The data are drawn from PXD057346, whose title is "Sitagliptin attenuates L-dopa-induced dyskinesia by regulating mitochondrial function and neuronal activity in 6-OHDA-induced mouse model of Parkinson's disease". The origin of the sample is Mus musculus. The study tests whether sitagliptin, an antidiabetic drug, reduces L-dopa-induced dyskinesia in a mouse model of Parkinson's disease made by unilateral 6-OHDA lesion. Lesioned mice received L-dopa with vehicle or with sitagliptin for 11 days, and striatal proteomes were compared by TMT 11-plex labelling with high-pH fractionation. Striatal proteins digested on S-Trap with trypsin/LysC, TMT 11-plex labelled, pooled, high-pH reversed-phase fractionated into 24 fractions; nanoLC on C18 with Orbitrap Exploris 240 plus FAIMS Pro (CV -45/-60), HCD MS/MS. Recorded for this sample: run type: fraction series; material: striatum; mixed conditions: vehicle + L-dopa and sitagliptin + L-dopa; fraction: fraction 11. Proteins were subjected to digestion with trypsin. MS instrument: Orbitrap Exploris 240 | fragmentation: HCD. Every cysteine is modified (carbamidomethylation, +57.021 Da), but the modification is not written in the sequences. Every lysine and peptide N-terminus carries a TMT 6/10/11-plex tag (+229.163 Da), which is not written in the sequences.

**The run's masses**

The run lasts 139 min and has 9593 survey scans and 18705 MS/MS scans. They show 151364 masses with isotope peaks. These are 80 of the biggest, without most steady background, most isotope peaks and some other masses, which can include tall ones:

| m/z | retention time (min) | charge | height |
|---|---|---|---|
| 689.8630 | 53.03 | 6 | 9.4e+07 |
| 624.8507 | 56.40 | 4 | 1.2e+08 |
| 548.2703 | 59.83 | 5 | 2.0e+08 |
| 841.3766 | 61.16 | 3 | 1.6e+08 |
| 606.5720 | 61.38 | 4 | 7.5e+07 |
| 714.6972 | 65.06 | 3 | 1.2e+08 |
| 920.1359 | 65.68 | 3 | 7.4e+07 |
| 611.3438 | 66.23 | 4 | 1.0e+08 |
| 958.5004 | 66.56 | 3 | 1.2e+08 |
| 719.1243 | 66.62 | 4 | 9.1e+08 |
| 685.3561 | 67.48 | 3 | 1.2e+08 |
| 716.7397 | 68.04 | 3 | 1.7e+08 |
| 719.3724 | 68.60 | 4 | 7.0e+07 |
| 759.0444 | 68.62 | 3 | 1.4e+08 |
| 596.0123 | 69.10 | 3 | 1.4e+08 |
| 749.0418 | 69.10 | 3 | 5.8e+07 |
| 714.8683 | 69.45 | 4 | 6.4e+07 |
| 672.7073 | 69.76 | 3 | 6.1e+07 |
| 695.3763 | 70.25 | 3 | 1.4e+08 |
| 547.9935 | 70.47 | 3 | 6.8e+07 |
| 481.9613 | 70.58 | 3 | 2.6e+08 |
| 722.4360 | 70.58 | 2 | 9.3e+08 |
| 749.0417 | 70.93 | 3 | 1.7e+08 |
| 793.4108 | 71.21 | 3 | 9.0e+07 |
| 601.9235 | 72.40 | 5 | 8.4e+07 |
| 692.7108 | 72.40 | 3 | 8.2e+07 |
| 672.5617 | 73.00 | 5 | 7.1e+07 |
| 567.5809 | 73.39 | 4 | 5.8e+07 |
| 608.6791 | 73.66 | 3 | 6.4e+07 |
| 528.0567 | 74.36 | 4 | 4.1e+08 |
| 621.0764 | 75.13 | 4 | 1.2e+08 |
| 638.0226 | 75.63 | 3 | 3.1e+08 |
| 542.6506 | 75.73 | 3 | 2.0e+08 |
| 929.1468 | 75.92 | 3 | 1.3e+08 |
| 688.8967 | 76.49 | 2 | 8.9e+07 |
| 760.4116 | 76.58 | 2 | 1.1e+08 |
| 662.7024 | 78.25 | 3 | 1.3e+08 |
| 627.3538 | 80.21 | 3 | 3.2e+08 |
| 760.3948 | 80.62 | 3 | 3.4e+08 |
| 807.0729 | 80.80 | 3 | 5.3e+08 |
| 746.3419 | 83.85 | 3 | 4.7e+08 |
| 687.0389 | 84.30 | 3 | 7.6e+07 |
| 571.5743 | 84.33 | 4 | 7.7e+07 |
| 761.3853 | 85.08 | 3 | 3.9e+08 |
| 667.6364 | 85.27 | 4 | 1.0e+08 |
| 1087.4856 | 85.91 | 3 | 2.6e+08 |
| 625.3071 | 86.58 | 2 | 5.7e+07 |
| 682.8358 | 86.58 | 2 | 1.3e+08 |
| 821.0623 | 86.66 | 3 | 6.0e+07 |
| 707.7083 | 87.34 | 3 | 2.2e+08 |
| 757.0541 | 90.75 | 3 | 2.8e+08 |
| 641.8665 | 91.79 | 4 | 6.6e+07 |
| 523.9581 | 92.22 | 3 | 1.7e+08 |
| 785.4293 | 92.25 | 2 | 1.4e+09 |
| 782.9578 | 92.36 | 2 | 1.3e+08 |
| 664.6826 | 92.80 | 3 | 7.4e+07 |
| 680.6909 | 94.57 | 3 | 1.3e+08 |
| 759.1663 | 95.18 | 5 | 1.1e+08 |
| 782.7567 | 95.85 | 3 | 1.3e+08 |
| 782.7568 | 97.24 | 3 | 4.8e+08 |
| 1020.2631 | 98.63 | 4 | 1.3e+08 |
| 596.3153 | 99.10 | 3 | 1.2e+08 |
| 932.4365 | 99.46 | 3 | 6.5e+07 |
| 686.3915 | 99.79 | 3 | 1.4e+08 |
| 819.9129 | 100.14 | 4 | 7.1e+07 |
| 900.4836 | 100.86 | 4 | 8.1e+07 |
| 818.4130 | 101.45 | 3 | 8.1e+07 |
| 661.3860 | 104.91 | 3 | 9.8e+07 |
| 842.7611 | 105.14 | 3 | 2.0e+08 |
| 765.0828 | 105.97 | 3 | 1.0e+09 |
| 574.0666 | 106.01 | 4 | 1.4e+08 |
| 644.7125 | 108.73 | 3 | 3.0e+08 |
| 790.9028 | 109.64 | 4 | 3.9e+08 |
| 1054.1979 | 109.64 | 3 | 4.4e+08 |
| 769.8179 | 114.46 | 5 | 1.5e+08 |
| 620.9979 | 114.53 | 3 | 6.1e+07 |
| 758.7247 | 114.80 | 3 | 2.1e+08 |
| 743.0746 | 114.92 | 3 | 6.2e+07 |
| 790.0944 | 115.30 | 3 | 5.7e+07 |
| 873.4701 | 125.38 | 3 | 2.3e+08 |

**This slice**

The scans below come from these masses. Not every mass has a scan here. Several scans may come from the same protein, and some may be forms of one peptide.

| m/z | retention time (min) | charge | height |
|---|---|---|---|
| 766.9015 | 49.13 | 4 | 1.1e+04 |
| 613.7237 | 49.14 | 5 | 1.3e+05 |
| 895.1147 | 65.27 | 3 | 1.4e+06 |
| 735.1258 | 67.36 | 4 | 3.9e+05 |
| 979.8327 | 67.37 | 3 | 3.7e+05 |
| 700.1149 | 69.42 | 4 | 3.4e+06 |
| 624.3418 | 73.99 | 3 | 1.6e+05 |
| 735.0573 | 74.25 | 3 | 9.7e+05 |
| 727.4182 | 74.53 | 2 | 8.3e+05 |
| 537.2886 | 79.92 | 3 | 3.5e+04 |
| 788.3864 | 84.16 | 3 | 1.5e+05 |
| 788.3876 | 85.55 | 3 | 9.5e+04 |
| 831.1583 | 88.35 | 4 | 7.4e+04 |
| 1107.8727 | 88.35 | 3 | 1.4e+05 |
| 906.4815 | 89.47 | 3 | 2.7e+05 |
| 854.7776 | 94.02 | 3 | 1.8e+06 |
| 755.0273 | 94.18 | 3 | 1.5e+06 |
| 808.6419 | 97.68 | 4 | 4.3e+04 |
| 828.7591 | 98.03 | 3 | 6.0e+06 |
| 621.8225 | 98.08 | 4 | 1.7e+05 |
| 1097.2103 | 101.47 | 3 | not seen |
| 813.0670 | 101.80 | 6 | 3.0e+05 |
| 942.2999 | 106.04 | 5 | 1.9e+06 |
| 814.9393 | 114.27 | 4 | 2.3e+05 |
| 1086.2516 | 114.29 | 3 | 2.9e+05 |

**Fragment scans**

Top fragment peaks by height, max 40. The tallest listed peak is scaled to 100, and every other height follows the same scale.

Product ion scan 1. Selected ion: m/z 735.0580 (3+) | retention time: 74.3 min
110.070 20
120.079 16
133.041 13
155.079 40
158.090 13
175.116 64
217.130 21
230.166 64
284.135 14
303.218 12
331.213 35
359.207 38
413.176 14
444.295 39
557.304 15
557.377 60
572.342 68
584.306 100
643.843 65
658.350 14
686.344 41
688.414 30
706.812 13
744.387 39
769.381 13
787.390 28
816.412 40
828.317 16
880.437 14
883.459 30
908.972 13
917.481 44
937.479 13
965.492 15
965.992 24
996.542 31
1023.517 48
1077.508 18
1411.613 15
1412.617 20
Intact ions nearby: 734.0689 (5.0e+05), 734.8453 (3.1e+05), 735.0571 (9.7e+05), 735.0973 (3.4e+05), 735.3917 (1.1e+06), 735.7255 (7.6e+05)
Best hit: TIIMNDCIIRGDLANVR (99%)
Source protein: Dynactin subunit 5 (Dctn5, Q9QZB9)
Fragment assignments: 572.342 -> y5; 643.843 -> y11++; 175.116 -> y1; 230.166 -> intact tag; 557.377 -> b3; 917.481 -> b6; 816.412 -> b12++; 444.295 -> b2; 744.387 -> y7; 331.213 -> b1; 996.542 -> y9-NH3; 688.414 -> b4; 883.459 -> y8-NH3; 965.992 -> b15++ isotope; 1077.508 -> b7; 965.492 -> b15++; 880.437 -> y15++; 133.041 -> immonium C(cam); 158.090 -> y1-NH3; 303.218 -> a1

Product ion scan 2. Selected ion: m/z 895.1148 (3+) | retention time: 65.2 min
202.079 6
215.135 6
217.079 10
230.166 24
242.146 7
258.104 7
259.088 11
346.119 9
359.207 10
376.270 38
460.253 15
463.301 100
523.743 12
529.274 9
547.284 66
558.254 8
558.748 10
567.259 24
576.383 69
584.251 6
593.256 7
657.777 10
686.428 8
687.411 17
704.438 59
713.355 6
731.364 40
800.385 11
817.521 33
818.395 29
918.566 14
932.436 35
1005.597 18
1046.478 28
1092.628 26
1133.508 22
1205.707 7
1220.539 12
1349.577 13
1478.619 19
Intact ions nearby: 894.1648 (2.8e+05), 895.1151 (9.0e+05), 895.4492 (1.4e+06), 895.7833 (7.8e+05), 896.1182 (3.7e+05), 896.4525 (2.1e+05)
Best hit: ETSPSSNNSSEELSSTLQLSK (99%)
Source protein: N-terminal EF-hand calcium-binding protein 1 (Necab1, Q8BG18)
Fragment assignments: 463.301 -> y2; 576.383 -> y3; 547.284 -> b3; 704.438 -> y4; 731.364 -> b5; 376.270 -> y1; 932.436 -> b7; 817.521 -> y5; 818.395 -> b6; 1046.478 -> b8; 1092.628 -> y8; 230.166 -> intact tag; 1133.508 -> b9; 1478.619 -> b12; 1005.597 -> y7; 687.411 -> y4-NH3; 460.253 -> b2; 918.566 -> y6; 1349.577 -> b11; 1220.539 -> b10; 800.385 -> b6-H2O; 259.088 -> int EE; 359.207 -> b1; 217.079 -> int SE; 529.274 -> b3-H2O; 346.119 -> int SEE; 686.428 -> y4-H2O; 242.146 -> int LQ; 1205.707 -> y9; 202.079 -> int SN; 215.135 -> int TL; 713.355 -> b5-H2O

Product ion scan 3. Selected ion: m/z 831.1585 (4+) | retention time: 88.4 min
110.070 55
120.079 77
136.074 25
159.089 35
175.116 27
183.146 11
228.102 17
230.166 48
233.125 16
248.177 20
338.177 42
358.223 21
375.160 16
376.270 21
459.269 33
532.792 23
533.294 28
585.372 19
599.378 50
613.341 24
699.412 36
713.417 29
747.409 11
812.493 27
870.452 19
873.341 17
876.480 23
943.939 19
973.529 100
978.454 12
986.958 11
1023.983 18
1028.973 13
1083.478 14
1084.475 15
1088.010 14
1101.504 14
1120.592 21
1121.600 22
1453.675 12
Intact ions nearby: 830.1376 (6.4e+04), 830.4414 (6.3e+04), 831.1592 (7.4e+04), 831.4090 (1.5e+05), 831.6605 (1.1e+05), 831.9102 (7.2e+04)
Best hit: QTPGWAWEDRPSSTGSTQFPYNPLTIR (90%)
Source protein: Nuclear receptor corepressor 1 (Ncor1, Q60974)
Fragment assignments: 973.529 -> y8; 120.079 -> immonium F; 599.378 -> y5; 230.166 -> intact tag; 159.089 -> immonium W; 459.269 -> b2; 713.417 -> y6; 175.116 -> y1; 136.074 -> immonium Y; 613.341 -> b4; 876.480 -> y7; 1121.600 -> y9 isotope; 1120.592 -> y9; 358.223 -> b1; 870.452 -> b6; 375.160 -> int PYN; 1101.504 -> b18++; 1028.973 -> b17-NH3++; 986.958 -> b16++

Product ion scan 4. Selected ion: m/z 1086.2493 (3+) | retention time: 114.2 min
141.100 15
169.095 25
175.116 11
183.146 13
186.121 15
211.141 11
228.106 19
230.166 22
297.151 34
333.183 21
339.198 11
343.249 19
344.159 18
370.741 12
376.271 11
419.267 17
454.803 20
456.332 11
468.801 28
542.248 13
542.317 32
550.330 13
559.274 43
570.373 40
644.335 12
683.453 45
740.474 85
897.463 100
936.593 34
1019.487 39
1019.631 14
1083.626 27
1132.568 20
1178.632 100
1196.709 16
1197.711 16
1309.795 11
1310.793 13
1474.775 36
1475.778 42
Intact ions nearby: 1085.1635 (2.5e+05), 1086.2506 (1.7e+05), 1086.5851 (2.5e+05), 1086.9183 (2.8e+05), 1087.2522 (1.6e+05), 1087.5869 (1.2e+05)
Best hit: IINLGPVM[Oxidation]LISEEQPAQPALPIQPEGTR (99%)
Source protein: Type 2 phosphatidylinositol 4,5-bisphosphate 4-phosphatase (Pip4p2, Q9CZX7)
Fragment assignments: 897.463 -> y8; 1178.632 -> y11; 740.474 -> b5; 683.453 -> b4; 559.274 -> y5; 1475.778 -> y14 isotope; 570.373 -> b3; 1474.775 -> y14; 936.593 -> b7; 297.151 -> int QPA; 1083.626 -> b8; 169.095 -> int PA; 230.166 -> intact tag; 333.183 -> y3; 343.249 -> b1; 344.159 -> int PVM[Oxidation]; 1197.711 -> b9 isotope; 1196.709 -> b9; 141.100 -> int PA-CO; 1019.631 -> b8-CH4SO; 1310.793 -> b10 isotope; 183.146 -> int LP-CO; 542.248 -> y5-NH3; 339.198 -> int PIQ; 211.141 -> int LP; 456.332 -> b2; 175.116 -> y1; 1309.795 -> b10

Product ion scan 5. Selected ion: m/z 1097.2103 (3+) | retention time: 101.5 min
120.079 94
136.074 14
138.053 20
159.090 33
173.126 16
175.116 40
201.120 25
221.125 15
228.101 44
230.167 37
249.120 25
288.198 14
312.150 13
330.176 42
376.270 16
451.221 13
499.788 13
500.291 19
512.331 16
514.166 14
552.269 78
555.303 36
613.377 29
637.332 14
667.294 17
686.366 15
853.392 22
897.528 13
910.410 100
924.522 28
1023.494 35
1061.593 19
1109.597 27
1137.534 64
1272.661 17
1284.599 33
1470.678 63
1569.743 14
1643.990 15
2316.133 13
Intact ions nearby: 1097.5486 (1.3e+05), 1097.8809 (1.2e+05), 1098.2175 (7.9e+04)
Best hit: unassigned

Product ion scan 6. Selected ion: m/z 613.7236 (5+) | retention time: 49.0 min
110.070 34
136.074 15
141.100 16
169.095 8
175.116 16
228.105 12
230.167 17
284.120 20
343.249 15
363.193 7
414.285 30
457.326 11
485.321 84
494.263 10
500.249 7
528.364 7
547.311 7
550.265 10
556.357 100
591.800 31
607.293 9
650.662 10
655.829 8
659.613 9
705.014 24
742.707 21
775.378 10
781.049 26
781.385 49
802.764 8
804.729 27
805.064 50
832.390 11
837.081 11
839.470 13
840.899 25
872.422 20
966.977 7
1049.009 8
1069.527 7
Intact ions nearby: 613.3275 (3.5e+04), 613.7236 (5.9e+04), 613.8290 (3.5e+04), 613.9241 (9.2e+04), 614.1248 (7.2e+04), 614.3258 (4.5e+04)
Best hit: IAAAPADLYLRPGSEQPGRPGSHGYVR (99%)
Source protein: Nuclear receptor corepressor 1 (Ncor1, Q60974)
Fragment assignments: 556.357 -> b4; 485.321 -> b3; 805.064 -> y22+++ isotope; 781.385 -> y21+++ isotope; 110.070 -> immonium H; 591.800 -> y11++; 414.285 -> b2; 804.729 -> y22+++; 781.049 -> y21+++; 840.899 -> y16++; 705.014 -> y19+++; 742.707 -> y20+++; 872.422 -> y8; 284.120 -> int PAD; 230.167 -> intact tag; 141.100 -> int AP-CO; 175.116 -> y1; 136.074 -> immonium Y; 343.249 -> b1; 839.470 -> b7; 457.326 -> a3; 832.390 -> y16-NH3++; 837.081 -> y23+++; 494.263 -> y4; 775.378 -> y7; 650.662 -> y18+++; 655.829 -> y12++; 169.095 -> int AP; 528.364 -> a4; 966.977 -> y18-NH3++

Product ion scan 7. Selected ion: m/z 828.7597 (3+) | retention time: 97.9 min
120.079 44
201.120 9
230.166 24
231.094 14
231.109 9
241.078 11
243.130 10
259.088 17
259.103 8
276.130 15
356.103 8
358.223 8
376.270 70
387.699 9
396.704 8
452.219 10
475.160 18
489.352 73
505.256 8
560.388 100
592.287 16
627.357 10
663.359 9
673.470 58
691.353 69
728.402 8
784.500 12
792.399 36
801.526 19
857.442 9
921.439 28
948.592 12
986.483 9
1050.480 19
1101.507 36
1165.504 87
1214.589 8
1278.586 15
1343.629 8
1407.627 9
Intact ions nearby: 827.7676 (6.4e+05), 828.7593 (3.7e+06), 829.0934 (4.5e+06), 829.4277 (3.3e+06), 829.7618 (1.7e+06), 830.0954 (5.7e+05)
Best hit: QM[Oxidation]SVTEEDLEEFQLALK (99%)
Source protein: N-terminal EF-hand calcium-binding protein 1 (Necab1, Q8BG18)
Fragment assignments: 560.388 -> y3; 1165.504 -> b8; 489.352 -> y2; 376.270 -> y1; 691.353 -> b4; 673.470 -> y4; 120.079 -> immonium F; 1101.507 -> b8-CH4SO; 792.399 -> b5; 921.439 -> b6; 230.166 -> intact tag; 801.526 -> y5; 1050.480 -> b7; 475.160 -> int TEED; 259.088 -> int EE; 592.287 -> b3; 276.130 -> int FQ; 1278.586 -> b9; 231.094 -> int TE; 948.592 -> y6; 784.500 -> y5-NH3; 241.078 -> int EE-H2O; 627.357 -> b4-CH4SO; 243.130 -> int LE; 201.120 -> int VT; 663.359 -> a4; 1407.627 -> b10; 986.483 -> b7-CH4SO; 857.442 -> b6-CH4SO; 505.256 -> b2; 728.402 -> b5-CH4SO; 1343.629 -> b10-CH4SO; 358.223 -> b1; 1214.589 -> b9-CH4SO

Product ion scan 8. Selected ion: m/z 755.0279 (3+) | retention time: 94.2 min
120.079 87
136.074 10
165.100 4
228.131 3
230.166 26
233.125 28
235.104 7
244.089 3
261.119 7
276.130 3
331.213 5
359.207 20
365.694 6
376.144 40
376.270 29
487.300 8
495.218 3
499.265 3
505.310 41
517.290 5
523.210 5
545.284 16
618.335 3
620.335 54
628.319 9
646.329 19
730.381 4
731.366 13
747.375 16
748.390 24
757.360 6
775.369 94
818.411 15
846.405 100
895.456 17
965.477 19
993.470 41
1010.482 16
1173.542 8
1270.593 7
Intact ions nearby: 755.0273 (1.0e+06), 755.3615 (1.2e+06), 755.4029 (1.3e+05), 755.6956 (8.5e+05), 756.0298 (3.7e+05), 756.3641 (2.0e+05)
Best hit: EWTEAFPYDFQDEK (99%)
Source protein: RasGEF domain family, member 1A (Rasgef1a, A0A0N4SVR5)
Fragment assignments: 846.405 -> b5; 775.369 -> b4; 120.079 -> immonium F; 620.335 -> y3; 505.310 -> y2; 993.470 -> b6; 376.144 -> int PYD; 376.270 -> y1; 233.125 -> int PY-CO; 230.166 -> intact tag; 748.390 -> y4; 359.207 -> b1; 965.477 -> a6; 646.329 -> b3; 895.456 -> y5; 747.375 -> a4; 1010.482 -> y6; 545.284 -> b2; 818.411 -> a5; 731.366 -> y4-NH3; 136.074 -> immonium Y; 628.319 -> b3-H2O; 1173.542 -> y7; 487.300 -> y2-H2O; 261.119 -> int PY; 1270.593 -> y8; 757.360 -> b4-H2O; 365.694 -> y4-H2O++; 517.290 -> a2; 331.213 -> a1; 523.210 -> int FPYD; 730.381 -> y4-H2O; 276.130 -> int FQ; 244.089 -> int QD; 618.335 -> a3

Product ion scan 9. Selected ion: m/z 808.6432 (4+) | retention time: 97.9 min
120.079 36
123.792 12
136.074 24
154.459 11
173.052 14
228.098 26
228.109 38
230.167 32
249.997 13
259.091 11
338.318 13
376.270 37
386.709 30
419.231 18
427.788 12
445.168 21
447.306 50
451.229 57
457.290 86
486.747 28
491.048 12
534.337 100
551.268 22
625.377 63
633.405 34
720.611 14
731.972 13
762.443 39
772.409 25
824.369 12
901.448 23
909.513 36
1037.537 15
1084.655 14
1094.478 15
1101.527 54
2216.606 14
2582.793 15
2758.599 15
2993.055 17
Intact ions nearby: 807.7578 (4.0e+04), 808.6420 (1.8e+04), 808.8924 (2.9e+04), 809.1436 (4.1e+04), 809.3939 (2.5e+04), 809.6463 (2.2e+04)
Best hit: QVPAM[Oxidation]EAELLVSGDENCAYFEVSAK (90%)
Source protein: GTP-binding protein Rhes (Rasd2, P63032)
Fragment assignments: 534.337 -> y3; 457.290 -> b2; 625.377 -> b4; 1101.527 -> b8; 447.306 -> y2; 762.443 -> y5; 376.270 -> y1; 909.513 -> y6; 120.079 -> immonium F; 633.405 -> y4; 230.167 -> intact tag; 772.409 -> b5; 136.074 -> immonium Y; 901.448 -> b6; 445.168 -> int PAM[Oxidation]E; 1037.537 -> b8-CH4SO; 173.052 -> int GD

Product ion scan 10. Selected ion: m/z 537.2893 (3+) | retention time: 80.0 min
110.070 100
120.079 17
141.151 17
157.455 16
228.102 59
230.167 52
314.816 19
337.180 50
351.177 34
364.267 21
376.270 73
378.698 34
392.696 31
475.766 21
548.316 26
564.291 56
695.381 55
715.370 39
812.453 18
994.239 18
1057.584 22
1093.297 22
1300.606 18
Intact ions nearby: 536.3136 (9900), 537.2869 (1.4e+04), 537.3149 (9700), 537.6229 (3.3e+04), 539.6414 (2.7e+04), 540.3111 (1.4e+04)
Best hit: no confident match

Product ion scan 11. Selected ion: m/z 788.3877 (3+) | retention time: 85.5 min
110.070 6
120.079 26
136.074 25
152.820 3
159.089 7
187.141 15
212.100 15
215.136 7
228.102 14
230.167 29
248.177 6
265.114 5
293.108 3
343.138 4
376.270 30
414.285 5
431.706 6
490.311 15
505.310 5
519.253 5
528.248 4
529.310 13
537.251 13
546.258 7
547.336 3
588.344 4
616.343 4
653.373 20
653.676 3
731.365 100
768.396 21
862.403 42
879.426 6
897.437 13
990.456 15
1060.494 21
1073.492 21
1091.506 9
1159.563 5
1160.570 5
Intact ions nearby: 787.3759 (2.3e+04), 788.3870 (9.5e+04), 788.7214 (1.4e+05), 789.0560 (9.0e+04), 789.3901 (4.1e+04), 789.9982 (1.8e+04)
Best hit: ALDSDMQTLVYEN[Deamidated]YNK (99%)
Source protein: Vacuolar protein sorting-associated protein 51 homolog (Vps51, Q3UVL4)
Fragment assignments: 731.365 -> b5; 862.403 -> b6; 376.270 -> y1; 230.167 -> intact tag; 136.074 -> immonium Y; 1060.494 -> y6; 1073.492 -> b8-H2O; 768.396 -> y4; 653.373 -> y3; 990.456 -> b7; 187.141 -> int TL-CO; 490.311 -> y2; 529.310 -> b3; 897.437 -> y5; 1091.506 -> b8; 215.136 -> int TL; 879.426 -> y5-H2O; 1160.570 -> y7 isotope; 265.114 -> int YE-CO; 1159.563 -> y7; 414.285 -> b2; 616.343 -> b4; 588.344 -> a4; 293.108 -> int YE

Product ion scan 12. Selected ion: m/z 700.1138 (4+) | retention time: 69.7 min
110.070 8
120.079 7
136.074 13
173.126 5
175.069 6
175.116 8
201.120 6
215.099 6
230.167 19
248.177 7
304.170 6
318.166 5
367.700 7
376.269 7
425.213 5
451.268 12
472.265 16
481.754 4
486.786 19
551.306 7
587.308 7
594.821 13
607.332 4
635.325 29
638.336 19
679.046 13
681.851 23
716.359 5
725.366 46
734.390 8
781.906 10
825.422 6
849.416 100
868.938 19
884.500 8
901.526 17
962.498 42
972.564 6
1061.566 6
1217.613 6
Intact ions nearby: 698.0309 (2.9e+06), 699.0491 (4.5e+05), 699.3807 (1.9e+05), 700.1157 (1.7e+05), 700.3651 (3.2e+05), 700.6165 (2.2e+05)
Best hit: QNYVDLVSSLSSSSEAPSQGKR (99%)
Source protein: Enoyl-CoA delta isomerase 2 (Eci2, Q9WUR2)
Fragment assignments: 849.416 -> b5; 725.366 -> y12++; 962.498 -> b6; 635.325 -> b3; 681.851 -> y11++; 638.336 -> y10++; 486.786 -> y7++; 230.167 -> intact tag; 868.938 -> y15++; 901.526 -> y6; 472.265 -> b2; 594.821 -> y9++; 136.074 -> immonium Y; 451.268 -> y6++; 781.906 -> y13++; 884.500 -> y6-NH3; 734.390 -> b4; 175.116 -> y1; 551.306 -> y8++; 175.069 -> int SS; 1061.566 -> b7; 201.120 -> int SL; 825.422 -> y14++; 1217.613 -> b9-H2O; 972.564 -> y7; 215.099 -> int VD; 716.359 -> y12-H2O++; 173.126 -> int SL-CO; 607.332 -> a3

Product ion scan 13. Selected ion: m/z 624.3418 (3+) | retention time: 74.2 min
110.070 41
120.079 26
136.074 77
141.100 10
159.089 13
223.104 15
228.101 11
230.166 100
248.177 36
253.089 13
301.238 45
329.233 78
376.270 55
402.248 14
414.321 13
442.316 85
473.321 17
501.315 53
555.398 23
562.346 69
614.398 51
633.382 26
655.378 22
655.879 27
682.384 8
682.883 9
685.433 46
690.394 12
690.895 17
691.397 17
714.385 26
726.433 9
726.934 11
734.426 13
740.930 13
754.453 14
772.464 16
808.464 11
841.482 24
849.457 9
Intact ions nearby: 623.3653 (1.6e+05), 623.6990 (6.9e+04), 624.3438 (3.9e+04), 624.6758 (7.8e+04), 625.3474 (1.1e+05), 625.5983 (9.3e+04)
Best hit: ATVLASSYDTAWK (99%)
Source protein: Serine/threonine-protein kinase SMG1 (Smg1, Q8BKX6)
Fragment assignments: 230.166 -> intact tag; 136.074 -> immonium Y; 562.346 -> y2; 376.270 -> y1; 501.315 -> b3; 614.398 -> b4; 685.433 -> b5; 633.382 -> y3; 841.482 -> b7-H2O; 473.321 -> a3; 772.464 -> b6; 754.453 -> b6-H2O; 402.248 -> b2; 159.089 -> immonium W; 734.426 -> y4; 849.457 -> y5

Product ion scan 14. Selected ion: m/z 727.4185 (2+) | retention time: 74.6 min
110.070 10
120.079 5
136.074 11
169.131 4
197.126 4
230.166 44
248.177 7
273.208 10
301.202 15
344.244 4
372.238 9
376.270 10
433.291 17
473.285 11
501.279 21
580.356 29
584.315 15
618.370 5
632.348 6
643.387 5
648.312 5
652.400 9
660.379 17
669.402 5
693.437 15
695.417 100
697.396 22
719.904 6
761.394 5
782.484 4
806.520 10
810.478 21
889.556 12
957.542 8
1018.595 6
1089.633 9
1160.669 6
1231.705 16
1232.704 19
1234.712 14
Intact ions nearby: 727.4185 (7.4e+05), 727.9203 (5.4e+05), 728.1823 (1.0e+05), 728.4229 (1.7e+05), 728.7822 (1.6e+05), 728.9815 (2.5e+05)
Best hit: AAEM[Oxidation]LLFGK (99%)
Source protein: Enoyl-CoA delta isomerase 2 (Eci2, Q9WUR2) (or a close relative)
Fragment assignments: 695.417 -> precursor-CH4SO++; 230.166 -> intact tag; 580.356 -> y3; 697.396 -> b5-CH4SO; 810.478 -> b6-CH4SO; 501.279 -> b3; 433.291 -> y2; 301.202 -> b1; 693.437 -> y4; 584.315 -> b4-CH4SO; 889.556 -> y6-CH4SO; 473.285 -> a3; 273.208 -> a1; 376.270 -> y1; 806.520 -> y5; 372.238 -> b2; 1089.633 -> y8-CH4SO; 957.542 -> b7-CH4SO; 1018.595 -> y7-CH4SO; 120.079 -> immonium F; 648.312 -> b4; 761.394 -> b5; 344.244 -> a2

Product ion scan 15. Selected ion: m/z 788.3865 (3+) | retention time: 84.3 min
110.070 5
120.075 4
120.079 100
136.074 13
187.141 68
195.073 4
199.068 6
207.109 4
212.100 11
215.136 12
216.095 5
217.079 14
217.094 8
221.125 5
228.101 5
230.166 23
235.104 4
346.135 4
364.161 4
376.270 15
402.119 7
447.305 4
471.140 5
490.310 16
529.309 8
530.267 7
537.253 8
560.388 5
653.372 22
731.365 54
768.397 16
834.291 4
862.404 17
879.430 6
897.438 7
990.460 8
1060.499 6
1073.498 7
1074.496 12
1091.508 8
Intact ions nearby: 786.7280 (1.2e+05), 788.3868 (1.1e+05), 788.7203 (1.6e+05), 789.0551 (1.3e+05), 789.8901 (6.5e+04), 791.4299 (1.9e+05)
The same precursor as scan 11. The peaks in common include that scan's b7, b8, y1, y2, y3, y4, y5 and y6.
Best hit: ALDSDMQTLVYEN[Deamidated]YNK (99%)
Source protein: Vacuolar protein sorting-associated protein 51 homolog (Vps51, Q3UVL4)
Fragment assignments: 731.365 -> b5; 230.166 -> intact tag; 653.372 -> y3; 862.404 -> b6; 490.310 -> y2; 768.397 -> y4; 376.270 -> y1; 136.074 -> immonium Y; 990.460 -> b7; 529.309 -> b3; 1091.508 -> b8; 897.438 -> y5; 1073.498 -> b8-H2O; 1060.499 -> y6; 879.430 -> y5-H2O

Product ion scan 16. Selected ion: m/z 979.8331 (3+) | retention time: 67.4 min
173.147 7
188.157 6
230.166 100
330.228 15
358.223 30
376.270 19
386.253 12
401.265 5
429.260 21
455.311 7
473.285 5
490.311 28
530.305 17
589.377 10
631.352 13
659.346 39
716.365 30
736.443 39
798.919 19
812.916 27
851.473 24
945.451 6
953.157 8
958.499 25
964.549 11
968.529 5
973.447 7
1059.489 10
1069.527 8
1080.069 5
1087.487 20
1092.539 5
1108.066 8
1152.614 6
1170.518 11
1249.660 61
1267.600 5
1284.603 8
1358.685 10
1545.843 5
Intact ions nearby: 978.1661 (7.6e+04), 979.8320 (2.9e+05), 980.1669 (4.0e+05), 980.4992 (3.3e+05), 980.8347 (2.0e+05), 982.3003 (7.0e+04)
Best hit: QATEGPCNM[Oxidation]PKPGMLDFVNK (99%)
Source protein: Enoyl-CoA delta isomerase 2 (Eci2, Q9WUR2)
Fragment assignments: 230.166 -> intact tag; 1249.660 -> y9; 736.443 -> y4; 659.346 -> b4; 716.365 -> b5; 358.223 -> b1; 490.311 -> y2; 958.499 -> precursor-CH4SO+++; 851.473 -> y5; 429.260 -> b2; 1087.487 -> b8; 376.270 -> y1; 530.305 -> b3; 330.228 -> a1; 631.352 -> a4; 1170.518 -> b9-CH4SO; 964.549 -> y6; 589.377 -> y3; 1059.489 -> a8; 455.311 -> int PK; 973.447 -> b7; 1152.614 -> y8; 945.451 -> a7; 401.265 -> a2; 473.285 -> y2-NH3

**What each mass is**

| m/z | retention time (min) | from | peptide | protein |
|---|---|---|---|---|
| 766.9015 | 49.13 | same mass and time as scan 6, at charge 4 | IAAAPADLYLRPGSEQPGRPGSHGYVR | Ncor1 |
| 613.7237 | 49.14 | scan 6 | IAAAPADLYLRPGSEQPGRPGSHGYVR | Ncor1 |
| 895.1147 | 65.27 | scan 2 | ETSPSSNNSSEELSSTLQLSK | Necab1 |
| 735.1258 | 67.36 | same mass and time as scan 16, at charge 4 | QATEGPCNM[Oxidation]PKPGMLDFVNK | Eci2 |
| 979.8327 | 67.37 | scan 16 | QATEGPCNM[Oxidation]PKPGMLDFVNK | Eci2 |
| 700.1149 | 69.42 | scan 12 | QNYVDLVSSLSSSSEAPSQGKR | Eci2 |
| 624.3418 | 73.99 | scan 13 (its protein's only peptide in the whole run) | ATVLASSYDTAWK | Smg1 (rests on one peptide) |
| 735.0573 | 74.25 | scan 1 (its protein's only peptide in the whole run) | TIIMNDCIIRGDLANVR | Dctn5 (rests on one peptide) |
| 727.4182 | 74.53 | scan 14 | AAEM[Oxidation]LLFGK | Eci2 (or a close relative) |
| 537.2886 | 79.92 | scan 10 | unlabelled | - |
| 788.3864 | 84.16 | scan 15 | ALDSDMQTLVYEN[Deamidated]YNK | Vps51 |
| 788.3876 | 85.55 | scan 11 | ALDSDMQTLVYEN[Deamidated]YNK | Vps51 |
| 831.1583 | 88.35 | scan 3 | QTPGWAWEDRPSSTGSTQFPYNPLTIR | Ncor1 |
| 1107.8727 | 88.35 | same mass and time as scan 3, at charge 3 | QTPGWAWEDRPSSTGSTQFPYNPLTIR | Ncor1 |
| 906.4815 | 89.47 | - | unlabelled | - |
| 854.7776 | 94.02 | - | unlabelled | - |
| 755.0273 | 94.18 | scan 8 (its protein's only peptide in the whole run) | EWTEAFPYDFQDEK | Rasgef1a (rests on one peptide) |
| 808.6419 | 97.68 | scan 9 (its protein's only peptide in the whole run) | QVPAM[Oxidation]EAELLVSGDENCAYFEVSAK | Rasd2 (rests on one peptide) |
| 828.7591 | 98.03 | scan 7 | QM[Oxidation]SVTEEDLEEFQLALK | Necab1 |
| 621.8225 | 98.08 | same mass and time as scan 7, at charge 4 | QM[Oxidation]SVTEEDLEEFQLALK | Necab1 |
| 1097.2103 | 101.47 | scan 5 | unlabelled | - |
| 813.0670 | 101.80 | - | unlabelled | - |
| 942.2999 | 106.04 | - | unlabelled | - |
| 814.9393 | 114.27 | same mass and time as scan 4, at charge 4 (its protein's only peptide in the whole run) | IINLGPVM[Oxidation]LISEEQPAQPALPIQPEGTR | Pip4p2 (rests on one peptide) |
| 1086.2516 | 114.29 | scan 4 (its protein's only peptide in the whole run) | IINLGPVM[Oxidation]LISEEQPAQPALPIQPEGTR | Pip4p2 (rests on one peptide) |

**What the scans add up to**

- Scans 2 and 7: 2 peptides of N-terminal EF-hand calcium-binding protein 1 (Necab1, Q8BG18). These scans cover residues 6-26 and 257-273 of its 352 residues.
- Scans 3 and 6: 2 peptides of Nuclear receptor corepressor 1 (Ncor1, Q60974). These scans cover residues 1745-1771 and 2378-2404 of its 2453 residues.
- Scans 12, 14 and 16: 3 peptides of Enoyl-CoA delta isomerase 2 (Eci2, Q9WUR2). These scans cover residues 69-88, 107-128 and 293-301 of its 391 residues. 1 of the peptides could also come from a close relative.